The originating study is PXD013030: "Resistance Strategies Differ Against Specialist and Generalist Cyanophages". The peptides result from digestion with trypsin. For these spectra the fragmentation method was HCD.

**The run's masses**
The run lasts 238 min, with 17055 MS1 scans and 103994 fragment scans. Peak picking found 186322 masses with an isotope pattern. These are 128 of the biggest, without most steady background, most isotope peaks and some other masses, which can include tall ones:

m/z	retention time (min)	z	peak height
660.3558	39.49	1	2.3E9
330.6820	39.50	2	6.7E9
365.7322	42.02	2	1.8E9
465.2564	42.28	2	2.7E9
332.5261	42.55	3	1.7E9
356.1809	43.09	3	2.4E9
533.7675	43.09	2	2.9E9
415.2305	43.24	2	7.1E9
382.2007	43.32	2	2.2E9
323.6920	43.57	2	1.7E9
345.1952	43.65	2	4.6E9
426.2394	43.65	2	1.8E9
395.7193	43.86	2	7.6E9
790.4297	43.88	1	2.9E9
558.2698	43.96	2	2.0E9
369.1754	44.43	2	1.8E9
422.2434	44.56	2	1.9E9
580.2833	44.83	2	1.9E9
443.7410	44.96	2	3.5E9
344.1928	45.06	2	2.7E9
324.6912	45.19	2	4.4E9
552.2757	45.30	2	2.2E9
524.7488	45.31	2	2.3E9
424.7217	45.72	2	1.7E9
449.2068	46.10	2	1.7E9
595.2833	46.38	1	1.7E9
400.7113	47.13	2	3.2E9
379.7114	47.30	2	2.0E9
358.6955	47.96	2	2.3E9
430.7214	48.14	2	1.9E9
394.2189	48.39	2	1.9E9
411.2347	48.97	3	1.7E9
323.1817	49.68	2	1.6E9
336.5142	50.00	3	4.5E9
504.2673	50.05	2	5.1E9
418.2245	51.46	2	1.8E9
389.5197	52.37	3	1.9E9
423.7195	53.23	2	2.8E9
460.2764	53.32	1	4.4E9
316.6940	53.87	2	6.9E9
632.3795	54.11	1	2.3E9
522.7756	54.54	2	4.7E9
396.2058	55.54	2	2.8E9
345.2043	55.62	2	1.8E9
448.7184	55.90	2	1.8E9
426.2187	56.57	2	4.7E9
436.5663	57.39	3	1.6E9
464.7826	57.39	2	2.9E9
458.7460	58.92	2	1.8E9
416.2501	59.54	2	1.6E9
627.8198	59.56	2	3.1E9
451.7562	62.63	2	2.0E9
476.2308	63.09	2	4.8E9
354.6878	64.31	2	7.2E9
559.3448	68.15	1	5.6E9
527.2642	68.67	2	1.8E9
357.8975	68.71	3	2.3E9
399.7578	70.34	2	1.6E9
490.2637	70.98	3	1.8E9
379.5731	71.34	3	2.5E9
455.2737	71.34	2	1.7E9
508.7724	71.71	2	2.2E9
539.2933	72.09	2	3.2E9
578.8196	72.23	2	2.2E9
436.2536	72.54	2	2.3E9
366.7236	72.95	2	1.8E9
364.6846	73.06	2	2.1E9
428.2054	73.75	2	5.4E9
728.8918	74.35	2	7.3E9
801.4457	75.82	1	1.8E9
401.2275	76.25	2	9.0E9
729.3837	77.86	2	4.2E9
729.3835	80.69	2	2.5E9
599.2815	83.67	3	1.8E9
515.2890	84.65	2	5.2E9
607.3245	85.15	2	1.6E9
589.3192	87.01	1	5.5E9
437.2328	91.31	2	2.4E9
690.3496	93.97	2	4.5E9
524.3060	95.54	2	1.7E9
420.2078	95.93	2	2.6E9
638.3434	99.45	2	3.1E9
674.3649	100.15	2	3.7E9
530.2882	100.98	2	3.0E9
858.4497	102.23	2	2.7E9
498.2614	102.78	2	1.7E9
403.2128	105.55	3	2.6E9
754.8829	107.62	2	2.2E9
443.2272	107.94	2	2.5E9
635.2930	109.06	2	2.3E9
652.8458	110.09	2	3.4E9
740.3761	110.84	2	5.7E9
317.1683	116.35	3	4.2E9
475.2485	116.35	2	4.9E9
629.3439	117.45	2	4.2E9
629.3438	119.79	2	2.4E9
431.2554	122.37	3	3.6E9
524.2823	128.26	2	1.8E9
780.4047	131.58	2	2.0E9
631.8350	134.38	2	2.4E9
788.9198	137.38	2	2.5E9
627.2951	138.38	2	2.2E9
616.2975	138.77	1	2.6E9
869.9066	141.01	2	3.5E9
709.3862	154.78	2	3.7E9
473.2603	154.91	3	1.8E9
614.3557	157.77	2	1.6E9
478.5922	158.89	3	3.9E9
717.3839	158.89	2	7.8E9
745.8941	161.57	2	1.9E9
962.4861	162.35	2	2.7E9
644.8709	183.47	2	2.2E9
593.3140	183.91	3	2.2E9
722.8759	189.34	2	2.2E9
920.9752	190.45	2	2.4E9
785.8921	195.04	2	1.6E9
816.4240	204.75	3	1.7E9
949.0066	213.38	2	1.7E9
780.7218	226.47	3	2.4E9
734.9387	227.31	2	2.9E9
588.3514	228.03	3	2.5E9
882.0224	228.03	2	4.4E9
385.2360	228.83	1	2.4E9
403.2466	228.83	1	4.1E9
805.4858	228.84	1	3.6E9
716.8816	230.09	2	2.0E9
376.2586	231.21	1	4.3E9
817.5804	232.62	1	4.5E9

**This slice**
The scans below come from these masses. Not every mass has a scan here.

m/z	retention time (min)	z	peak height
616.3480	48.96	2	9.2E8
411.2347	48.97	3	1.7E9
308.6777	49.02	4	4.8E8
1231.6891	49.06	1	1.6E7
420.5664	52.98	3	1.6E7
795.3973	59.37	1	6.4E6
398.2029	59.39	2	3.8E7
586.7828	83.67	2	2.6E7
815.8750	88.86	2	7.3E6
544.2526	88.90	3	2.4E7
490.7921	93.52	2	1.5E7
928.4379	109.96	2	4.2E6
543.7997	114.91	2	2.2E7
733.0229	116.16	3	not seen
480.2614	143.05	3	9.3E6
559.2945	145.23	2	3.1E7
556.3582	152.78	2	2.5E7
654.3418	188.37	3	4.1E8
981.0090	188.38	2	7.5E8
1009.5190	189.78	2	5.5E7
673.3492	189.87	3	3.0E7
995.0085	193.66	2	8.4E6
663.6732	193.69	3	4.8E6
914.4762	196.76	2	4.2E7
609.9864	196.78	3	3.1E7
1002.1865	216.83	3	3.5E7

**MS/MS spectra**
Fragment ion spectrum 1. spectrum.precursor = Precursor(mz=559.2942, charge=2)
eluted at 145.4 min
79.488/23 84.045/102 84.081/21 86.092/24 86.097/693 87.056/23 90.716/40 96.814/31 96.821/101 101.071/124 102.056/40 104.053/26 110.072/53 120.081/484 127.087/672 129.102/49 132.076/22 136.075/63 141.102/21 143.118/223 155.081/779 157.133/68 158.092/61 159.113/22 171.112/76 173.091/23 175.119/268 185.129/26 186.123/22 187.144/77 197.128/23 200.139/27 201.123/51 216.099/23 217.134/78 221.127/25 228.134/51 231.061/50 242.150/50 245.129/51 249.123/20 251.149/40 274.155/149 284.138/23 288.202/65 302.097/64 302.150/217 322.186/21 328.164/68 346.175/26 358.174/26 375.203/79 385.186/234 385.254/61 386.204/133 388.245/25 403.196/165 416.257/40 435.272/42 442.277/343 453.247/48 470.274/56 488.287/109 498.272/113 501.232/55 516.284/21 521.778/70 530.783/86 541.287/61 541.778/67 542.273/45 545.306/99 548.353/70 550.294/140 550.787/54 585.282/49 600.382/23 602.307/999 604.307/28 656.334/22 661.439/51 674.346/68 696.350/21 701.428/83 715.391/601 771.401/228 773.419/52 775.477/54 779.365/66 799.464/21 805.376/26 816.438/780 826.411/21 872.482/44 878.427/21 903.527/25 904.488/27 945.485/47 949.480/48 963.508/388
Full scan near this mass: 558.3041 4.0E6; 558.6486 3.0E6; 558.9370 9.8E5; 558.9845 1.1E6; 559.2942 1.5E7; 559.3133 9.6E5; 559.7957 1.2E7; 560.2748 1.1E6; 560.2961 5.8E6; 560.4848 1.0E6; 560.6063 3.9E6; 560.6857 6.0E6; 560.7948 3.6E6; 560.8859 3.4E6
Assignment: GPFTIC[Carbamidomethyl]GPLR
ID confidence: high, 99%
Fragment matches: 175.119: y_1 | 288.202: y_2 | 385.254: y_3 | 442.277: y_4 | 602.307: y_5 | 715.391: y_6 | 816.438: y_7 | 963.508: y_8 | 530.783: y_9++ | 155.081: b_2 | 302.150: b_3 | 403.196: b_4 | 516.284: b_5 | 158.092: y_1-NH3 | 585.282: y_5-NH3 | 521.778: y_9-H2O++ | 284.138: b_3-H2O | 385.186: b_4-H2O | 498.272: b_5-H2O | 127.087: a_2 | 274.155: a_3 | 375.203: a_4 | 488.287: a_5 | 550.294: parent-H2O++ | 217.134: int PF-CO | 221.127: int FT-CO | 245.129: int PF | 249.123: int FT | 328.164: int PFT-H2O | 346.175: int PFT | 86.097: immonium L/I | 120.081: immonium F

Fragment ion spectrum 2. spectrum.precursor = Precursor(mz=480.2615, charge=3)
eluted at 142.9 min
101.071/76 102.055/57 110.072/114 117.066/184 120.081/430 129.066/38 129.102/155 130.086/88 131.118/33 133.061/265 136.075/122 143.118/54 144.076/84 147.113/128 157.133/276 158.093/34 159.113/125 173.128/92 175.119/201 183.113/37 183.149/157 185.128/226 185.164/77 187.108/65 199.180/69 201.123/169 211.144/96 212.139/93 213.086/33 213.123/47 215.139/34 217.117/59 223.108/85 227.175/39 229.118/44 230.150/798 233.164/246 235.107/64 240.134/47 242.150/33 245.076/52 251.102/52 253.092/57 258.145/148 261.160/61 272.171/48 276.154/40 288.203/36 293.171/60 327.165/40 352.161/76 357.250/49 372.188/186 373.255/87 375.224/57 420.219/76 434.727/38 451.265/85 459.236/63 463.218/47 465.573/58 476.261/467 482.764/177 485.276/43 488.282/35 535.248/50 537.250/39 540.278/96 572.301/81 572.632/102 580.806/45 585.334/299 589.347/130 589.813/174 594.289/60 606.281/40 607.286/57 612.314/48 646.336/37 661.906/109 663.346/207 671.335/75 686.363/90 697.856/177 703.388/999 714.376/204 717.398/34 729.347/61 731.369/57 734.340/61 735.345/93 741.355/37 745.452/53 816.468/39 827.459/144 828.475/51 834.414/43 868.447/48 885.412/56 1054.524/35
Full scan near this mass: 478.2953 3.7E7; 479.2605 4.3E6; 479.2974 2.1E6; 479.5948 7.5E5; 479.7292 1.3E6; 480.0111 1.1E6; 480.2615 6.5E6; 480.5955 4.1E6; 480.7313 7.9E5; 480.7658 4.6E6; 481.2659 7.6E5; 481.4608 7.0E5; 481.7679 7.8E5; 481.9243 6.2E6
Assignment: LFVDHLEPDVVR
ID confidence: high, 99%
Fragment matches: 175.119: y_1 | 373.255: y_3 | 488.282: y_4 | 585.334: y_5 | 293.171: y_5++ | 714.376: y_6 | 827.459: y_7 | 482.764: y_8++ | 540.278: y_9++ | 589.813: y_10++ | 663.346: y_11++ | 261.160: b_2 | 612.314: b_5 | 158.093: y_1-NH3 | 580.806: y_10-H2O++ | 233.164: a_2 | 352.161: int VDH | 102.055: immonium E | 110.072: immonium H | 120.081: immonium F

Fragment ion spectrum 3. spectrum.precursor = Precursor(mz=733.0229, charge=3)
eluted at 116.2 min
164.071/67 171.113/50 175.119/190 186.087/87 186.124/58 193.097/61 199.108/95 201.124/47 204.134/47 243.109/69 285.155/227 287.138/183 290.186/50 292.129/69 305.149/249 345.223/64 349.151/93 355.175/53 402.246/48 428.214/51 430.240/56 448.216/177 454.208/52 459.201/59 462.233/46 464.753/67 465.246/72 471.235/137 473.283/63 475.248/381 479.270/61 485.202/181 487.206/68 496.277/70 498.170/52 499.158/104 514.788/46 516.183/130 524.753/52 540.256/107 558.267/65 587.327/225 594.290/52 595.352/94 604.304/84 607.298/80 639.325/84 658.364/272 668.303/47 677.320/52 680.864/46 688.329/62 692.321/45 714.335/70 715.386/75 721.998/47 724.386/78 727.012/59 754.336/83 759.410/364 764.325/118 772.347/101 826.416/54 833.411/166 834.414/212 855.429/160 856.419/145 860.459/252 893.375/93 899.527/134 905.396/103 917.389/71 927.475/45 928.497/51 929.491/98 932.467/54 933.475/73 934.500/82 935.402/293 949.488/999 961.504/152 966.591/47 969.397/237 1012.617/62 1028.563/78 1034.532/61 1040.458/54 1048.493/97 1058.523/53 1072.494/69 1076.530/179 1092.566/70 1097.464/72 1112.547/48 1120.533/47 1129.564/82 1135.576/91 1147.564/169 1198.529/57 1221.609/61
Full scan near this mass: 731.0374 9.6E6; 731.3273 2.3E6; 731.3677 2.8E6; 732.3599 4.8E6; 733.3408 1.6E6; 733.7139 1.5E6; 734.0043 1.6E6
Assignment: DDGKAPTSYIADTTTANAQVR at M+2
ID confidence: high, 99%
Fragment matches: 175.119: y_1 | 402.246: y_3 | 473.283: y_4 | 587.327: y_5 | 658.364: y_6 | 759.410: y_7 | 860.459: y_8 | 961.504: y_9 | 1076.530: y_10 | 1147.564: y_11 | 772.347: b_8 | 935.402: b_9 | 1048.493: b_10 | 524.753: b_10++ | 668.303: b_13++ | 1058.523: y_10-H2O | 1129.564: y_11-H2O | 754.336: b_8-H2O | 917.389: b_9-H2O | 459.201: b_9-H2O++

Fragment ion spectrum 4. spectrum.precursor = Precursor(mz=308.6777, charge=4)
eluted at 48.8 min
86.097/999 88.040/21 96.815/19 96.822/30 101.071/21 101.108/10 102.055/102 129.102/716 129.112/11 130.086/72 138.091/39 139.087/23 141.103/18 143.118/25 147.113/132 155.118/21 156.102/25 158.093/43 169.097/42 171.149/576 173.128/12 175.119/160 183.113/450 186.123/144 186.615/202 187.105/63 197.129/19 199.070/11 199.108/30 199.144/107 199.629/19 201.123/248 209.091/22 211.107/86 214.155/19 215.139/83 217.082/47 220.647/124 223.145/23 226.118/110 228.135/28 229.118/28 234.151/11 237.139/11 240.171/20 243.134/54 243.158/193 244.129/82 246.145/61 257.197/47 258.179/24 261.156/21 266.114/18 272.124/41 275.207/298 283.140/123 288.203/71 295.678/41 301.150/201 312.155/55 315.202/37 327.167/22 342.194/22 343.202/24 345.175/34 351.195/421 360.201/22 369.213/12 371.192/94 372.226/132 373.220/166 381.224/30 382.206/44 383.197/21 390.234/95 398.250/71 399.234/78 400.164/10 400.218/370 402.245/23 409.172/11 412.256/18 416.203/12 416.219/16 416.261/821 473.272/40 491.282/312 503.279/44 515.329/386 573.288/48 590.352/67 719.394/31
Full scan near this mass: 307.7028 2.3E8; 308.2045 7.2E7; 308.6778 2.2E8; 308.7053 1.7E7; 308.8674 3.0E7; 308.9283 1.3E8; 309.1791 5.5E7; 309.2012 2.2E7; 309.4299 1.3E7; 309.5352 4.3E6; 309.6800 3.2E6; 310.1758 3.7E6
Assignment: GKDVIEVTDKK
ID confidence: high, 99%
Fragment matches: 147.113: y_1 | 275.207: y_2 | 390.234: y_3 | 491.282: y_4 | 246.145: y_4++ | 590.352: y_5 | 295.678: y_5++ | 719.394: y_6 | 360.201: y_6++ | 186.123: b_2 | 301.150: b_3 | 400.218: b_4 | 129.102: y_1-H2O | 130.086: y_1-NH3 | 257.197: y_2-H2O | 258.179: y_2-NH3 | 372.226: y_3-H2O | 186.615: y_3-H2O++ | 187.105: y_3-NH3++ | 473.272: y_4-H2O | 237.139: y_4-H2O++ | 351.195: y_6-H2O++ | 169.097: b_2-NH3 | 283.140: b_3-H2O | 382.206: b_4-H2O | 173.128: int VT-CO | 183.113: int VT-H2O | 199.070: int TD-H2O | 201.123: int VT | 211.107: int EV-H2O | 215.139: int IE-CO | 217.082: int TD | 229.118: int EV | 243.134: int IE | 244.129: int KD | 327.167: int TDK-H2O | 345.175: int TDK | 86.097: immonium L/I | 88.040: immonium D | 101.108: immonium K | 102.055: immonium E

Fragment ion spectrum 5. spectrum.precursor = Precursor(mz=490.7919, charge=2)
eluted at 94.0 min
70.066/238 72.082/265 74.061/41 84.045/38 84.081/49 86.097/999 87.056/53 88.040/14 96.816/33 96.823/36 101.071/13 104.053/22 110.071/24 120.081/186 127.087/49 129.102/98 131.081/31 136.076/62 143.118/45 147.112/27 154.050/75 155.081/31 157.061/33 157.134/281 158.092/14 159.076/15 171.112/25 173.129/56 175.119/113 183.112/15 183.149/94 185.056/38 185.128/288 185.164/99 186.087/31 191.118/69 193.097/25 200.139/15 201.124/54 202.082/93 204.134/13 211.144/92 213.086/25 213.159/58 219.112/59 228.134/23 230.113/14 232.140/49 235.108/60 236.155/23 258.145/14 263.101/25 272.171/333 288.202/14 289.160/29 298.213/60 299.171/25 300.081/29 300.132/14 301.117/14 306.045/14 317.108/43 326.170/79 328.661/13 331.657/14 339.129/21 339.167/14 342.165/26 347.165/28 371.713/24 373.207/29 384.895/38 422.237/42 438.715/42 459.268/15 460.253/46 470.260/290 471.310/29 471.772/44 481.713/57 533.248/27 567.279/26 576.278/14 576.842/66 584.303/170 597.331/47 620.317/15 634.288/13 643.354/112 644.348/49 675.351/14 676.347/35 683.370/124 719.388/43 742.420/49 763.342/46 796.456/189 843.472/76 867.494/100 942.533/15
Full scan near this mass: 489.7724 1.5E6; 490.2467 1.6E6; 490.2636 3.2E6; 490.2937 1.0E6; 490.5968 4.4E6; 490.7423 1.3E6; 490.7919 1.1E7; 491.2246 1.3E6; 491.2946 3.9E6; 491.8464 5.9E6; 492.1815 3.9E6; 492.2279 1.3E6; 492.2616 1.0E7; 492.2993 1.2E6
Assignment: LALVNPPEK
ID confidence: high, 99%
Fragment matches: 147.112: y_1 | 373.207: y_3 | 470.260: y_4 | 584.303: y_5 | 683.370: y_6 | 796.456: y_7 | 867.494: y_8 | 185.128: b_2 | 298.213: b_3 | 129.102: y_1-H2O | 258.145: y_2-H2O | 567.279: y_5-NH3 | 157.134: a_2 | 185.164: int LV-CO | 213.159: int LV | 70.066: immonium P | 72.082: immonium V | 84.045: immonium E-H2O | 84.081: immonium K-NH3 | 86.097: immonium L/I | 87.056: immonium N

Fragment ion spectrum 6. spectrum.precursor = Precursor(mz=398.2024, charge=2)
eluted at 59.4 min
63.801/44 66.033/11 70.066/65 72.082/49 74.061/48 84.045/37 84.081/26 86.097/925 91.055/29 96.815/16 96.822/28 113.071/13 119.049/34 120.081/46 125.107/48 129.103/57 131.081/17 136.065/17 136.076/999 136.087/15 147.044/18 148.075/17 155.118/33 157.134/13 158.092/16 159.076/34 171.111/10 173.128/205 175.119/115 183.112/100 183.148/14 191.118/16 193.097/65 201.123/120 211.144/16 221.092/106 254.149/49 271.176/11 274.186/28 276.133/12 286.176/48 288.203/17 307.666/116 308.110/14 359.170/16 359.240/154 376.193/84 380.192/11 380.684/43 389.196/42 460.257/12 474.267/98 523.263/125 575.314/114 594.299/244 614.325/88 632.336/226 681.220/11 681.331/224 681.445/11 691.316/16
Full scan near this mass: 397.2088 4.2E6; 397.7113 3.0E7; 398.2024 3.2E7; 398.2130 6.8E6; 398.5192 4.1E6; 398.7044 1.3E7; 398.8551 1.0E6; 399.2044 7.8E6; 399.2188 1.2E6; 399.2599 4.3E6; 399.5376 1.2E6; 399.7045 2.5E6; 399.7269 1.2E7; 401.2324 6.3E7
Assignment: YGTDALR
ID confidence: high, 99%
Fragment matches: 175.119: y_1 | 288.203: y_2 | 359.240: y_3 | 474.267: y_4 | 575.314: y_5 | 632.336: y_6 | 221.092: b_2 | 158.092: y_1-NH3 | 271.176: y_2-NH3 | 614.325: y_6-H2O | 307.666: y_6-H2O++ | 193.097: a_2 | 389.196: parent-H2O++ | 131.081: int GT-CO | 159.076: int GT | 74.061: immonium T | 86.097: immonium L/I | 136.076: immonium Y
Likely co-fragmented peptide: LSAFNSR [z=2] - 201.123: b_2 | 376.193: y_3 | 523.263: y_4 | 594.299: y_5 | 681.331: y_6

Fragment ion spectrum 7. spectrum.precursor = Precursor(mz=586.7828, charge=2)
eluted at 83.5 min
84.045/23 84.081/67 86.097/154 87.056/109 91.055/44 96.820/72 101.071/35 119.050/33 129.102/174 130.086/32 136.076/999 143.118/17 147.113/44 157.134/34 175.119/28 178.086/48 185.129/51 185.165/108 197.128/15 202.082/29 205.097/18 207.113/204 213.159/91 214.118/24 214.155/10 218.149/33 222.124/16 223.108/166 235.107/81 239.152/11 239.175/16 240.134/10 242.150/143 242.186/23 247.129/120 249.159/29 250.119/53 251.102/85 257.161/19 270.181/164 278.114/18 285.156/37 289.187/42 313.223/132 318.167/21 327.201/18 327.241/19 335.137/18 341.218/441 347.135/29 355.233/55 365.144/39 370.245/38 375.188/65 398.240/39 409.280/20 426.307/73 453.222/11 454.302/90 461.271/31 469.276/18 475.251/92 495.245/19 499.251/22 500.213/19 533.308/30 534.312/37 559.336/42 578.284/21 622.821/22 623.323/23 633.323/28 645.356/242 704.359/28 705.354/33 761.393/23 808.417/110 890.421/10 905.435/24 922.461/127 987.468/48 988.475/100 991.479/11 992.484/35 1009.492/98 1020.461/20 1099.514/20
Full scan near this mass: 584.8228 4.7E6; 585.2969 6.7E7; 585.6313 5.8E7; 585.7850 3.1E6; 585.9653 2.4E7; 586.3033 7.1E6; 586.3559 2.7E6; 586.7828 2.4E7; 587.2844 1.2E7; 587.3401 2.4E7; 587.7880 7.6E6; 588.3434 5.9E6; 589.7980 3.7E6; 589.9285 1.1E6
Assignment: YSNYGLGEAAK
ID confidence: high, 99%
Fragment matches: 147.113: y_1 | 218.149: y_2 | 289.187: y_3 | 475.251: y_5 | 645.356: y_7 | 808.417: y_8 | 922.461: y_9 | 1009.492: y_10 | 251.102: b_2 | 365.144: b_3 | 129.102: y_1-H2O | 130.086: y_1-NH3 | 905.435: y_9-NH3 | 453.222: y_9-NH3++ | 991.479: y_10-H2O | 347.135: b_3-H2O | 223.108: a_2 | 335.137: int NYG | 84.045: immonium E-H2O | 84.081: immonium K-NH3 | 86.097: immonium L/I | 87.056: immonium N | 136.076: immonium Y
Likely co-fragmented peptide: YAYLKQPGEAGDSQVK [z=3] - 235.107: b_2 | 461.271: y_4 | 633.323: y_6 | 704.359: y_7 | 890.421: y_9 | 987.468: y_10

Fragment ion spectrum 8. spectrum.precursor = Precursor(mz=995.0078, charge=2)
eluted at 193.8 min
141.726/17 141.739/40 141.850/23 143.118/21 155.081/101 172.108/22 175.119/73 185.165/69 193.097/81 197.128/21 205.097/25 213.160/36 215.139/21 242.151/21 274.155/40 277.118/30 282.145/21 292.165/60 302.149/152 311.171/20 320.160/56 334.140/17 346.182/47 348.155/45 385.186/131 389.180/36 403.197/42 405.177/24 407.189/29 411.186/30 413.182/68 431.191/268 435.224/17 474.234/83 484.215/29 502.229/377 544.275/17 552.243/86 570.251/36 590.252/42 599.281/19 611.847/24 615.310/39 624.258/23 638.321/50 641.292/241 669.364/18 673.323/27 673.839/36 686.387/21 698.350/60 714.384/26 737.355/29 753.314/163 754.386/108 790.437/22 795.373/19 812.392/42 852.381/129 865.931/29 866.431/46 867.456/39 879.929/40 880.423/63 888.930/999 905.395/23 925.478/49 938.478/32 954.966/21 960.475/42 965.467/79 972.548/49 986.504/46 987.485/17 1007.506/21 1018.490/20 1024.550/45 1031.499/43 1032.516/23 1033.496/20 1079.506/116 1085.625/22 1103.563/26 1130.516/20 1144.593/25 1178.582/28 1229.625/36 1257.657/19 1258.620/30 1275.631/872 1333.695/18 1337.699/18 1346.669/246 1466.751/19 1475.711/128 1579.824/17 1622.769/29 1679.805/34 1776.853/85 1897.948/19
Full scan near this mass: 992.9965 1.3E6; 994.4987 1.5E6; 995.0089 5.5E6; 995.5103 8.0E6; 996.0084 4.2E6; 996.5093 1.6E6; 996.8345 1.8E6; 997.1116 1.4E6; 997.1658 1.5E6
Assignment: LVPGFEAPVNLVYS[Formyl]EGNR
ID confidence: fairly high, 90%
Fragment matches: 175.119: y_1 | 346.182: y_3 | 590.252: y_5 | 753.314: y_6 | 852.381: y_7 | 965.467: y_8 | 1079.506: y_9 | 1178.582: y_10 | 1275.631: y_11 | 638.321: y_11++ | 1346.669: y_12 | 673.839: y_12++ | 1475.711: y_13 | 1622.769: y_14 | 1679.805: y_15 | 1776.853: y_16 | 888.930: y_16++ | 213.160: b_2 | 714.384: b_7 | 1024.550: b_10 | 879.929: y_16-H2O++ | 880.423: y_16-NH3++ | 185.165: a_2 | 686.387: a_7 | 986.504: parent-NH3++ | 155.081: int PG | 197.128: int VP | 205.097: int GF | 277.118: int FE | 302.149: int PGF | 311.171: int PVN | 334.140: int GFE | 348.155: int FEA | 405.177: int GFEA | 431.191: int PGFE | 502.229: int PGFEA | 599.281: int PGFEAP

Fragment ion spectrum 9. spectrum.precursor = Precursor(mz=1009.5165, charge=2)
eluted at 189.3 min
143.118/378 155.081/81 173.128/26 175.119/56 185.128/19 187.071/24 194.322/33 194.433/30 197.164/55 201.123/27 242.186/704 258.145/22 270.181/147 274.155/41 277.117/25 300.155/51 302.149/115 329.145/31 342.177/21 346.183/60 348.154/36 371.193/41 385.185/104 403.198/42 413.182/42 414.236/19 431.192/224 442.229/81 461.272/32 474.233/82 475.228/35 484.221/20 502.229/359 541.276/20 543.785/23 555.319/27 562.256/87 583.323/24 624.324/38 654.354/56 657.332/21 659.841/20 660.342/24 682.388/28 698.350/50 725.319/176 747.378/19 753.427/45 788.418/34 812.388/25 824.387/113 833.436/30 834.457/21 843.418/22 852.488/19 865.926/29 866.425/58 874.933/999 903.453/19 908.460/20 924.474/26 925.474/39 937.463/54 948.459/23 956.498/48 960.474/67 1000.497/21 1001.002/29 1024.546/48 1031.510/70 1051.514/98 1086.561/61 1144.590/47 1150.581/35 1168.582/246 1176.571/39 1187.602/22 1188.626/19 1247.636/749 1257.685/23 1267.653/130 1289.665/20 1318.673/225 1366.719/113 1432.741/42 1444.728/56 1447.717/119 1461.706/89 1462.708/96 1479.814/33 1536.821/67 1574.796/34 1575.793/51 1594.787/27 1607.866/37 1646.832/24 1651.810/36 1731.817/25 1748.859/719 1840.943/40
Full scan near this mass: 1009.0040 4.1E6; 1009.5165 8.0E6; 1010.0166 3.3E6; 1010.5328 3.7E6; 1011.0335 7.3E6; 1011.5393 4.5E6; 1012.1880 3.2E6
Assignment: no confident match

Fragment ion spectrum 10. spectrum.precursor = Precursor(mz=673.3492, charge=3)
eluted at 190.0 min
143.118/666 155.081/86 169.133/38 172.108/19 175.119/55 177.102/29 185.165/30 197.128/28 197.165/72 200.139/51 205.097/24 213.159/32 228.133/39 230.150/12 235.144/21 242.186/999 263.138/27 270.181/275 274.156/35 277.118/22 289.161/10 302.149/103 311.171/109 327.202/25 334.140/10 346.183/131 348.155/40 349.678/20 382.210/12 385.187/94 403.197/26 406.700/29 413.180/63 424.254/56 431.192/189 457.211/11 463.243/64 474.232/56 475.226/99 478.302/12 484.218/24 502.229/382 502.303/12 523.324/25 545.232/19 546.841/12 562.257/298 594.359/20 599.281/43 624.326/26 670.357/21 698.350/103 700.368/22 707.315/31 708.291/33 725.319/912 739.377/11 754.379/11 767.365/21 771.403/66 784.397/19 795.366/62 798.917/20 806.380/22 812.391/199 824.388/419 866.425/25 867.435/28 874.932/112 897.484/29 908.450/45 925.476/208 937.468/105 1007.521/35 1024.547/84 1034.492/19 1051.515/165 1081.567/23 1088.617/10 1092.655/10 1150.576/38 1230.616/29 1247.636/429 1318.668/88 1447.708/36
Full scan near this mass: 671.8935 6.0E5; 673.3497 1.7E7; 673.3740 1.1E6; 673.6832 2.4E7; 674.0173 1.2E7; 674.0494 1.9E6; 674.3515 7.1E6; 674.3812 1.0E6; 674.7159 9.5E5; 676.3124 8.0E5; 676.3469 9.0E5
Assignment: [Carbamidomethyl]-LVPGFEAPVNLVYSEGNR
ID confidence: medium, 65%
Fragment matches: 175.119: y_1 | 289.161: y_2 | 346.183: y_3 | 475.226: y_4 | 562.257: y_5 | 725.319: y_6 | 824.388: y_7 | 937.468: y_8 | 1051.515: y_9 | 1150.576: y_10 | 1247.636: y_11 | 624.326: y_11++ | 1318.668: y_12 | 1447.708: y_13 | 874.932: y_16++ | 270.181: b_2 | 424.254: b_4 | 700.368: b_6 | 771.403: b_7 | 1081.567: b_10 | 457.211: y_4-H2O | 545.232: y_5-NH3 | 707.315: y_6-H2O | 708.291: y_6-NH3 | 806.380: y_7-H2O | 1034.492: y_9-NH3 | 1230.616: y_11-NH3 | 866.425: y_16-NH3++ | 143.118: a_1 | 242.186: a_2 | 155.081: int PG | 169.133: int VP-CO | 177.102: int GF-CO | 185.165: int LV-CO | 197.128: int VP | 200.139: int NL-CO | 205.097: int GF | 213.159: int LV | 228.133: int NL | 235.144: int VY-CO | 263.138: int VY | 277.118: int FE | 302.149: int PGF | 311.171: int PVN | 327.202: int VNL | 334.140: int GFE | 348.155: int FEA | 382.210: int APVN | 431.192: int PGFE | 502.229: int PGFEA | 523.324: int PVNLV | 599.281: int PGFEAP

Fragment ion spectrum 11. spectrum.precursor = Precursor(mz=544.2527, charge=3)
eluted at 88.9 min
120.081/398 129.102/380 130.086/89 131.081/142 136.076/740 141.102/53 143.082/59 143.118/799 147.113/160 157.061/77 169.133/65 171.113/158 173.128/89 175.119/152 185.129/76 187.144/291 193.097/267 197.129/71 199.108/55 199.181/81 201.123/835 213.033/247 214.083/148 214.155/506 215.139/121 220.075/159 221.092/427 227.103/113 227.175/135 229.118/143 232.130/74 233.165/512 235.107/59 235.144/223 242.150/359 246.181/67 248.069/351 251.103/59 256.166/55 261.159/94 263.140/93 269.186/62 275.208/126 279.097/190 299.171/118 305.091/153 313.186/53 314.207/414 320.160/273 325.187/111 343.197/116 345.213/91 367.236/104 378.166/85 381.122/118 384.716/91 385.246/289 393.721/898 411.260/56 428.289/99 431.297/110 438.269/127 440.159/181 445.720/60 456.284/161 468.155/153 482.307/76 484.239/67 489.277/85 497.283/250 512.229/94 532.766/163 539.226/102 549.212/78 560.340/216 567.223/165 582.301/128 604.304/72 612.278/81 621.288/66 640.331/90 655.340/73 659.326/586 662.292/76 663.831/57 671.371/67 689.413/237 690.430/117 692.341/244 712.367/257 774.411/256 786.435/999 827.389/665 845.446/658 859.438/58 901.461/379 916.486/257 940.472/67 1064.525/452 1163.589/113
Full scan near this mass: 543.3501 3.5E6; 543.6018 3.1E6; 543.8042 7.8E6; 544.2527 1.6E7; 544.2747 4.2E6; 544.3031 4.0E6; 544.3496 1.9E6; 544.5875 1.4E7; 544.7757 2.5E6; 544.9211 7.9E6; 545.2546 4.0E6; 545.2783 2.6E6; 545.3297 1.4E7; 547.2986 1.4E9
Assignment: SC[Carbamidomethyl]GYVYDPEEGVKK
ID confidence: high, 99%
Fragment matches: 147.113: y_1 | 275.208: y_2 | 431.297: y_4 | 560.340: y_5 | 786.435: y_7 | 393.721: y_7++ | 901.461: y_8 | 1064.525: y_9 | 532.766: y_9++ | 1163.589: y_10 | 582.301: y_10++ | 663.831: y_11++ | 692.341: y_12++ | 248.069: b_2 | 305.091: b_3 | 468.155: b_4 | 567.223: b_5 | 129.102: y_1-H2O | 130.086: y_1-NH3 | 671.371: y_6-H2O | 384.716: y_7-H2O++ | 549.212: b_5-H2O | 220.075: a_2 | 440.159: a_4 | 539.226: a_5 | 320.160: int GYV | 378.166: int VYD | 381.122: int C[Carbamidomethyl]GY | 640.331: int PEEGVK | 136.076: immonium Y

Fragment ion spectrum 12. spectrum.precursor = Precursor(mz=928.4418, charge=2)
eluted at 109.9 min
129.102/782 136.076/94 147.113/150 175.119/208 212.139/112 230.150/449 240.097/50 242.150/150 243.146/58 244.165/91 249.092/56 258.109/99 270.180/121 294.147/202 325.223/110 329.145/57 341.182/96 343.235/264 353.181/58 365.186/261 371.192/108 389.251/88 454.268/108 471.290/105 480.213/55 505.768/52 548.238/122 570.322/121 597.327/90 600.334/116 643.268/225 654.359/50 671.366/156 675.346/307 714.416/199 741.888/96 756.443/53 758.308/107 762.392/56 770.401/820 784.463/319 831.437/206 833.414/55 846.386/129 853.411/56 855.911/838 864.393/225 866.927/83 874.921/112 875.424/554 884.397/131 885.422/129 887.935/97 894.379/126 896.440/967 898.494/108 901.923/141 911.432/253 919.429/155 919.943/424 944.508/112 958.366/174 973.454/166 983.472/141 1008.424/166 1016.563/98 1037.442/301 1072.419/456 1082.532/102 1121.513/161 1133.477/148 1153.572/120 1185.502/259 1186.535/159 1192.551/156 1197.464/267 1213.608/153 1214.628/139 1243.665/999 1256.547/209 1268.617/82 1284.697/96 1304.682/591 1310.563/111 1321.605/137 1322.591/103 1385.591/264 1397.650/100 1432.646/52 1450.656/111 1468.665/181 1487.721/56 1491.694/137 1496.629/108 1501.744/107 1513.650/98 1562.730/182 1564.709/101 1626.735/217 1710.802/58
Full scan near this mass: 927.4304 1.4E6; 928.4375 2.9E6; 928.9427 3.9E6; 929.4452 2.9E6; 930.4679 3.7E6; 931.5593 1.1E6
Assignment: TKLQEAINAEDYDAM[Oxidation]K
ID confidence: high, 99%
Fragment matches: 147.113: y_1 | 294.147: y_2 | 365.186: y_3 | 480.213: y_4 | 643.268: y_5 | 758.308: y_6 | 958.366: y_8 | 1072.419: y_9 | 1185.502: y_10 | 1256.547: y_11 | 1385.591: y_12 | 1513.650: y_13 | 1626.735: y_14 | 230.150: b_2 | 343.235: b_3 | 471.290: b_4 | 600.334: b_5 | 671.366: b_6 | 784.463: b_7 | 898.494: b_8 | 1213.608: b_11 | 1491.694: b_13 | 1562.730: b_14 | 129.102: y_1-H2O | 894.379: y_8-CH4SO | 1008.424: y_9-CH4SO | 1121.513: y_10-CH4SO | 1192.551: y_11-CH4SO | 1496.629: y_13-NH3 | 212.139: b_2-H2O | 325.223: b_3-H2O | 454.268: b_4-NH3 | 654.359: b_6-NH3 | 846.386: b_15-H2O++ | 896.440: parent-CH4SO++ | 919.429: parent-H2O++ | 919.943: parent-NH3++ | 329.145: int QEA | 353.181: int LQE-H2O | 371.192: int LQE | 136.076: immonium Y

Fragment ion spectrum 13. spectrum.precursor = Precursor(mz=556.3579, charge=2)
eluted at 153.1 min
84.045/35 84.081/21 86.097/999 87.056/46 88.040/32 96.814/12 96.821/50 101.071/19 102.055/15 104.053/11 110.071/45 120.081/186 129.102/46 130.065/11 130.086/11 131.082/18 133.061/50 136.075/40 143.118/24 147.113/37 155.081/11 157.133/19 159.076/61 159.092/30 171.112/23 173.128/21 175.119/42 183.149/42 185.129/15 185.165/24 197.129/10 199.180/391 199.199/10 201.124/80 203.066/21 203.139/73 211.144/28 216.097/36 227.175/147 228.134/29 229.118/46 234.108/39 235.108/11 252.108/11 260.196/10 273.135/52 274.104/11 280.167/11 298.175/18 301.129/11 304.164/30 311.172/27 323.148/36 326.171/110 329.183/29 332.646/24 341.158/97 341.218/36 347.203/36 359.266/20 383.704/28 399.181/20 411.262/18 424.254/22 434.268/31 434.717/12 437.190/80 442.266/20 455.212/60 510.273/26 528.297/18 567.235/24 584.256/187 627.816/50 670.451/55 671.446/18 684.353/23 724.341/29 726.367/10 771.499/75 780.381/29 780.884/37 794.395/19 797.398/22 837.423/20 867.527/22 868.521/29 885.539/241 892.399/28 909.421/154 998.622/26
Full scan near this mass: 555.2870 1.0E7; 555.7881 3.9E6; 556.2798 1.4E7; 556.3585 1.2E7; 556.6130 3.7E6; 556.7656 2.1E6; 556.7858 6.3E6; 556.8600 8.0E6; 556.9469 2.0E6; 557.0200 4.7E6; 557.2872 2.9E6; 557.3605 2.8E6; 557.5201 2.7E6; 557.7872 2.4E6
Assignment: LLNTLPTVLK
ID confidence: high, 99%
Fragment matches: 147.113: y_1 | 260.196: y_2 | 359.266: y_3 | 670.451: y_6 | 771.499: y_7 | 885.539: y_8 | 998.622: y_9 | 227.175: b_2 | 341.218: b_3 | 442.266: b_4 | 129.102: y_1-H2O | 130.086: y_1-NH3 | 867.527: y_8-H2O | 868.521: y_8-NH3 | 434.268: y_8-H2O++ | 424.254: b_4-H2O | 199.180: a_2 | 173.128: int TV-CO | 183.149: int LP-CO | 201.124: int TV | 211.144: int LP | 216.097: int NT | 228.134: int LN | 280.167: int PTV-H2O | 298.175: int PTV | 311.172: int LNT-H2O | 329.183: int LNT | 411.262: int LPTV | 84.081: immonium K-NH3 | 86.097: immonium L/I | 87.056: immonium N

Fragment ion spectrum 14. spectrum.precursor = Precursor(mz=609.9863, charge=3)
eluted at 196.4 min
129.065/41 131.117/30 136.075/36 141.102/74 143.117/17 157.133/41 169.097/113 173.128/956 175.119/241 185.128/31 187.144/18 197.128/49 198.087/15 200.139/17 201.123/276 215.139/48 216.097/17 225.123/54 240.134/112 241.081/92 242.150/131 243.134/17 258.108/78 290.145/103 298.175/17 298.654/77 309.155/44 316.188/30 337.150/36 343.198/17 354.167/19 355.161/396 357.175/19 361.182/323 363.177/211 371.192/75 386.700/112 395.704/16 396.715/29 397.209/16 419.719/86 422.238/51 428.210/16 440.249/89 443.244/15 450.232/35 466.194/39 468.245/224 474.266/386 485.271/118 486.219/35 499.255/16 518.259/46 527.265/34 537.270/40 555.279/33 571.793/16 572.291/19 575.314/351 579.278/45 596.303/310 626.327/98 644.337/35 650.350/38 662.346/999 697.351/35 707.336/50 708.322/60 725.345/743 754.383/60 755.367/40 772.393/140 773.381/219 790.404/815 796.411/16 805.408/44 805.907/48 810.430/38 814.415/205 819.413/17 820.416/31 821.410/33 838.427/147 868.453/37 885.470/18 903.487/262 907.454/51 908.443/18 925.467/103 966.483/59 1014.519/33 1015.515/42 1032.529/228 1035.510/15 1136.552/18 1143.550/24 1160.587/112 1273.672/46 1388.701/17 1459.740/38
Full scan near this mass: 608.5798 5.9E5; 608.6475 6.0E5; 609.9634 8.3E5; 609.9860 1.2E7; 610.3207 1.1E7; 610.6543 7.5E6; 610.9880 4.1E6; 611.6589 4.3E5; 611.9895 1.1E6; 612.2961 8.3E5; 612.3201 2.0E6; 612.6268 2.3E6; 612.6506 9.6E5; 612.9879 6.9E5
Assignment: SLPAADLQELQSTLADR
ID confidence: high, 99%
Fragment matches: 175.119: y_1 | 290.145: y_2 | 361.182: y_3 | 474.266: y_4 | 575.314: y_5 | 662.346: y_6 | 790.404: y_7 | 395.704: y_7++ | 903.487: y_8 | 1032.529: y_9 | 1160.587: y_10 | 1273.672: y_11 | 1388.701: y_12 | 1459.740: y_13 | 814.415: y_15++ | 201.123: b_2 | 298.175: b_3 | 440.249: b_5 | 555.279: b_6 | 796.411: b_8 | 925.467: b_9 | 644.337: y_6-H2O | 772.393: y_7-H2O | 773.381: y_7-NH3 | 386.700: y_7-H2O++ | 885.470: y_8-H2O | 443.244: y_8-H2O++ | 1014.519: y_9-H2O | 571.793: y_10-H2O++ | 805.408: y_15-H2O++ | 805.907: y_15-NH3++ | 422.238: b_5-H2O | 537.270: b_6-H2O | 650.350: b_7-H2O | 907.454: b_9-H2O | 908.443: b_9-NH3 | 173.128: a_2 | 141.102: int PA-CO | 157.133: int LA-CO | 169.097: int PA | 185.128: int LA | 187.144: int TL-CO | 197.128: int TL-H2O | 198.087: int QS-H2O | 215.139: int TL | 216.097: int QS | 225.123: int EL-H2O | 240.134: int PAA | 242.150: int LQ | 243.134: int EL | 258.108: int QE | 355.161: int PAAD | 357.175: int DLQ | 371.192: int LQE | 428.210: int ADLQ | 468.245: int PAADL | 486.219: int DLQE | 596.303: int PAADLQ | 572.291: y_10-H2O++ iso1

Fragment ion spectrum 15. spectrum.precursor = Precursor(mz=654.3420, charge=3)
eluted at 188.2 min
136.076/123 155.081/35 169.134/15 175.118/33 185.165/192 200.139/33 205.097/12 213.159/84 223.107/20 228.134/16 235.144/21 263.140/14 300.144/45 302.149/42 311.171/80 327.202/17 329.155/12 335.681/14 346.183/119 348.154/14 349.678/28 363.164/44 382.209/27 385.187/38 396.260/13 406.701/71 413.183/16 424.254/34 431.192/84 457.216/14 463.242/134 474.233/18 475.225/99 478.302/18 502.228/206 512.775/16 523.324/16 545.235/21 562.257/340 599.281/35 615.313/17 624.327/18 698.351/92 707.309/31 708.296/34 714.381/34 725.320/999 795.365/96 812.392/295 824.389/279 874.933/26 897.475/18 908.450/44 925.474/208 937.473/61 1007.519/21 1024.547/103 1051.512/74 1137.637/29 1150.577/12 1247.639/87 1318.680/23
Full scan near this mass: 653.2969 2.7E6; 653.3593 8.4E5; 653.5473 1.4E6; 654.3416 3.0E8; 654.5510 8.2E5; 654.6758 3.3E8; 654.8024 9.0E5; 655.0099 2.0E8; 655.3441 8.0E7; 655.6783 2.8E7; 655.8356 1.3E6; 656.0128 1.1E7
Against scan 8, this peptide measures about 28.00 Da lighter. Recurring here: that scan's b_2, b_7, b_10, y_1 and y_3. Shifted by that mass: that scan's y_5 to 562.257, y_6 to 725.320, y_7 to 824.389, y_8 to 937.473, y_9 to 1051.512.
Assignment: LVPGFEAPVNLVYSEGNR
ID confidence: high, 99%
Fragment matches: 175.118: y_1 | 346.183: y_3 | 475.225: y_4 | 562.257: y_5 | 725.320: y_6 | 363.164: y_6++ | 824.389: y_7 | 937.473: y_8 | 1051.512: y_9 | 1150.577: y_10 | 1247.639: y_11 | 624.327: y_11++ | 1318.680: y_12 | 874.933: y_16++ | 213.159: b_2 | 714.381: b_7 | 1024.547: b_10 | 1137.637: b_11 | 329.155: y_3-NH3 | 457.216: y_4-H2O | 545.235: y_5-NH3 | 707.309: y_6-H2O | 708.296: y_6-NH3 | 615.313: y_11-H2O++ | 1007.519: b_10-NH3 | 185.165: a_2 | 155.081: int PG | 200.139: int NL-CO | 205.097: int GF | 228.134: int NL | 235.144: int VY-CO | 263.140: int VY | 302.149: int PGF | 311.171: int PVN | 327.202: int VNL | 348.154: int FEA | 382.209: int APVN | 424.254: int PVNL | 431.192: int PGFE | 502.228: int PGFEA | 523.324: int PVNLV | 599.281: int PGFEAP | 136.076: immonium Y

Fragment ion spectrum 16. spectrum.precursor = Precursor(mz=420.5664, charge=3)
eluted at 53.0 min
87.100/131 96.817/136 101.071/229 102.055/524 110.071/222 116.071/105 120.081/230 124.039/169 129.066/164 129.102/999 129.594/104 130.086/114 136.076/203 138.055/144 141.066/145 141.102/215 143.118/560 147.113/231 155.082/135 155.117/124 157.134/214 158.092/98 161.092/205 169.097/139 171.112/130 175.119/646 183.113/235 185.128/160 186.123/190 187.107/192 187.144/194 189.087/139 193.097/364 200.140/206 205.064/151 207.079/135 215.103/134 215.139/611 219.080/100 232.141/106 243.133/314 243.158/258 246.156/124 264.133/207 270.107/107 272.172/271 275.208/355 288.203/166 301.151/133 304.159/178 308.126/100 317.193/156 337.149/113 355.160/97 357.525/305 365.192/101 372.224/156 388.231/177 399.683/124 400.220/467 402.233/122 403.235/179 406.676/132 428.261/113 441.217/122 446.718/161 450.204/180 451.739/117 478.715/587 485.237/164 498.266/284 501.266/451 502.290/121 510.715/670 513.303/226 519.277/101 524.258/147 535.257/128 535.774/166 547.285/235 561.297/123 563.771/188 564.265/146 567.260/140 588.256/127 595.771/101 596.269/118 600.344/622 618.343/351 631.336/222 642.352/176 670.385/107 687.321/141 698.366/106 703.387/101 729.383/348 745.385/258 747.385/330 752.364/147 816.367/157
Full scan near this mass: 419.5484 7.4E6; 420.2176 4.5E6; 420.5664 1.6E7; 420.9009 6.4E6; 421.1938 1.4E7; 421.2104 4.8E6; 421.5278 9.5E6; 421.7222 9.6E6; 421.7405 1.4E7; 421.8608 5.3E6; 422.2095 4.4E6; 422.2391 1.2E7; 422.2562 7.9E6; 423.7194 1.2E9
Against scan 4, this peptide measures about 28.00 Da heavier. Shared peaks include scan 4's b_2, b_3, b_4, y_1 and y_2. Shifted by that mass: that scan's y_4 to 519.277, y_5 to 618.343, y_6 to 747.385.
Assignment: GKDVIEVT[Formyl]DKK
ID confidence: fairly high, 85%
Fragment matches: 147.113: y_1 | 275.208: y_2 | 519.277: y_4 | 618.343: y_5 | 747.385: y_6 | 186.123: b_2 | 301.151: b_3 | 400.220: b_4 | 513.303: b_5 | 642.352: b_6 | 129.102: y_1-H2O | 130.086: y_1-NH3 | 129.594: y_2-NH3++ | 372.224: y_3-H2O | 187.107: y_3-NH3++ | 501.266: y_4-H2O | 729.383: y_6-H2O | 365.192: y_6-H2O++ | 169.097: b_2-NH3 | 102.055: immonium E

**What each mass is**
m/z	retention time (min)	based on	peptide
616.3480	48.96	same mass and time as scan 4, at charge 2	GKDVIEVTDKK
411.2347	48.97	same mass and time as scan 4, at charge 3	GKDVIEVTDKK
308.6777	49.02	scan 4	GKDVIEVTDKK
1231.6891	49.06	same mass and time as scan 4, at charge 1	GKDVIEVTDKK
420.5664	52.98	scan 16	GKDVIEVT[Formyl]DKK
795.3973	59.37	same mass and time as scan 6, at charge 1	YGTDALR
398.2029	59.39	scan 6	YGTDALR
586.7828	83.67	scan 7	YSNYGLGEAAK
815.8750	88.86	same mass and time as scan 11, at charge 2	SC[Carbamidomethyl]GYVYDPEEGVKK
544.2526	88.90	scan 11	SC[Carbamidomethyl]GYVYDPEEGVKK
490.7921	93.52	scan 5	LALVNPPEK
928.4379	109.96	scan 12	TKLQEAINAEDYDAM[Oxidation]K
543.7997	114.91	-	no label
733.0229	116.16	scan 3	DDGKAPTSYIADTTTANAQVR at M+2
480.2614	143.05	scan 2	LFVDHLEPDVVR
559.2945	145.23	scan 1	GPFTIC[Carbamidomethyl]GPLR
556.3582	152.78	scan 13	LLNTLPTVLK
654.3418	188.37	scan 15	LVPGFEAPVNLVYSEGNR
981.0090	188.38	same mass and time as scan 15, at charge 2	LVPGFEAPVNLVYSEGNR
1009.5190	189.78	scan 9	no label
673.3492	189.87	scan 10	[Carbamidomethyl]-LVPGFEAPVNLVYSEGNR (uncertain)
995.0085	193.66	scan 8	LVPGFEAPVNLVYS[Formyl]EGNR
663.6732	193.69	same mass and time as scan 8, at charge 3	LVPGFEAPVNLVYS[Formyl]EGNR
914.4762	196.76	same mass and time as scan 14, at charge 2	SLPAADLQELQSTLADR
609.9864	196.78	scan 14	SLPAADLQELQSTLADR
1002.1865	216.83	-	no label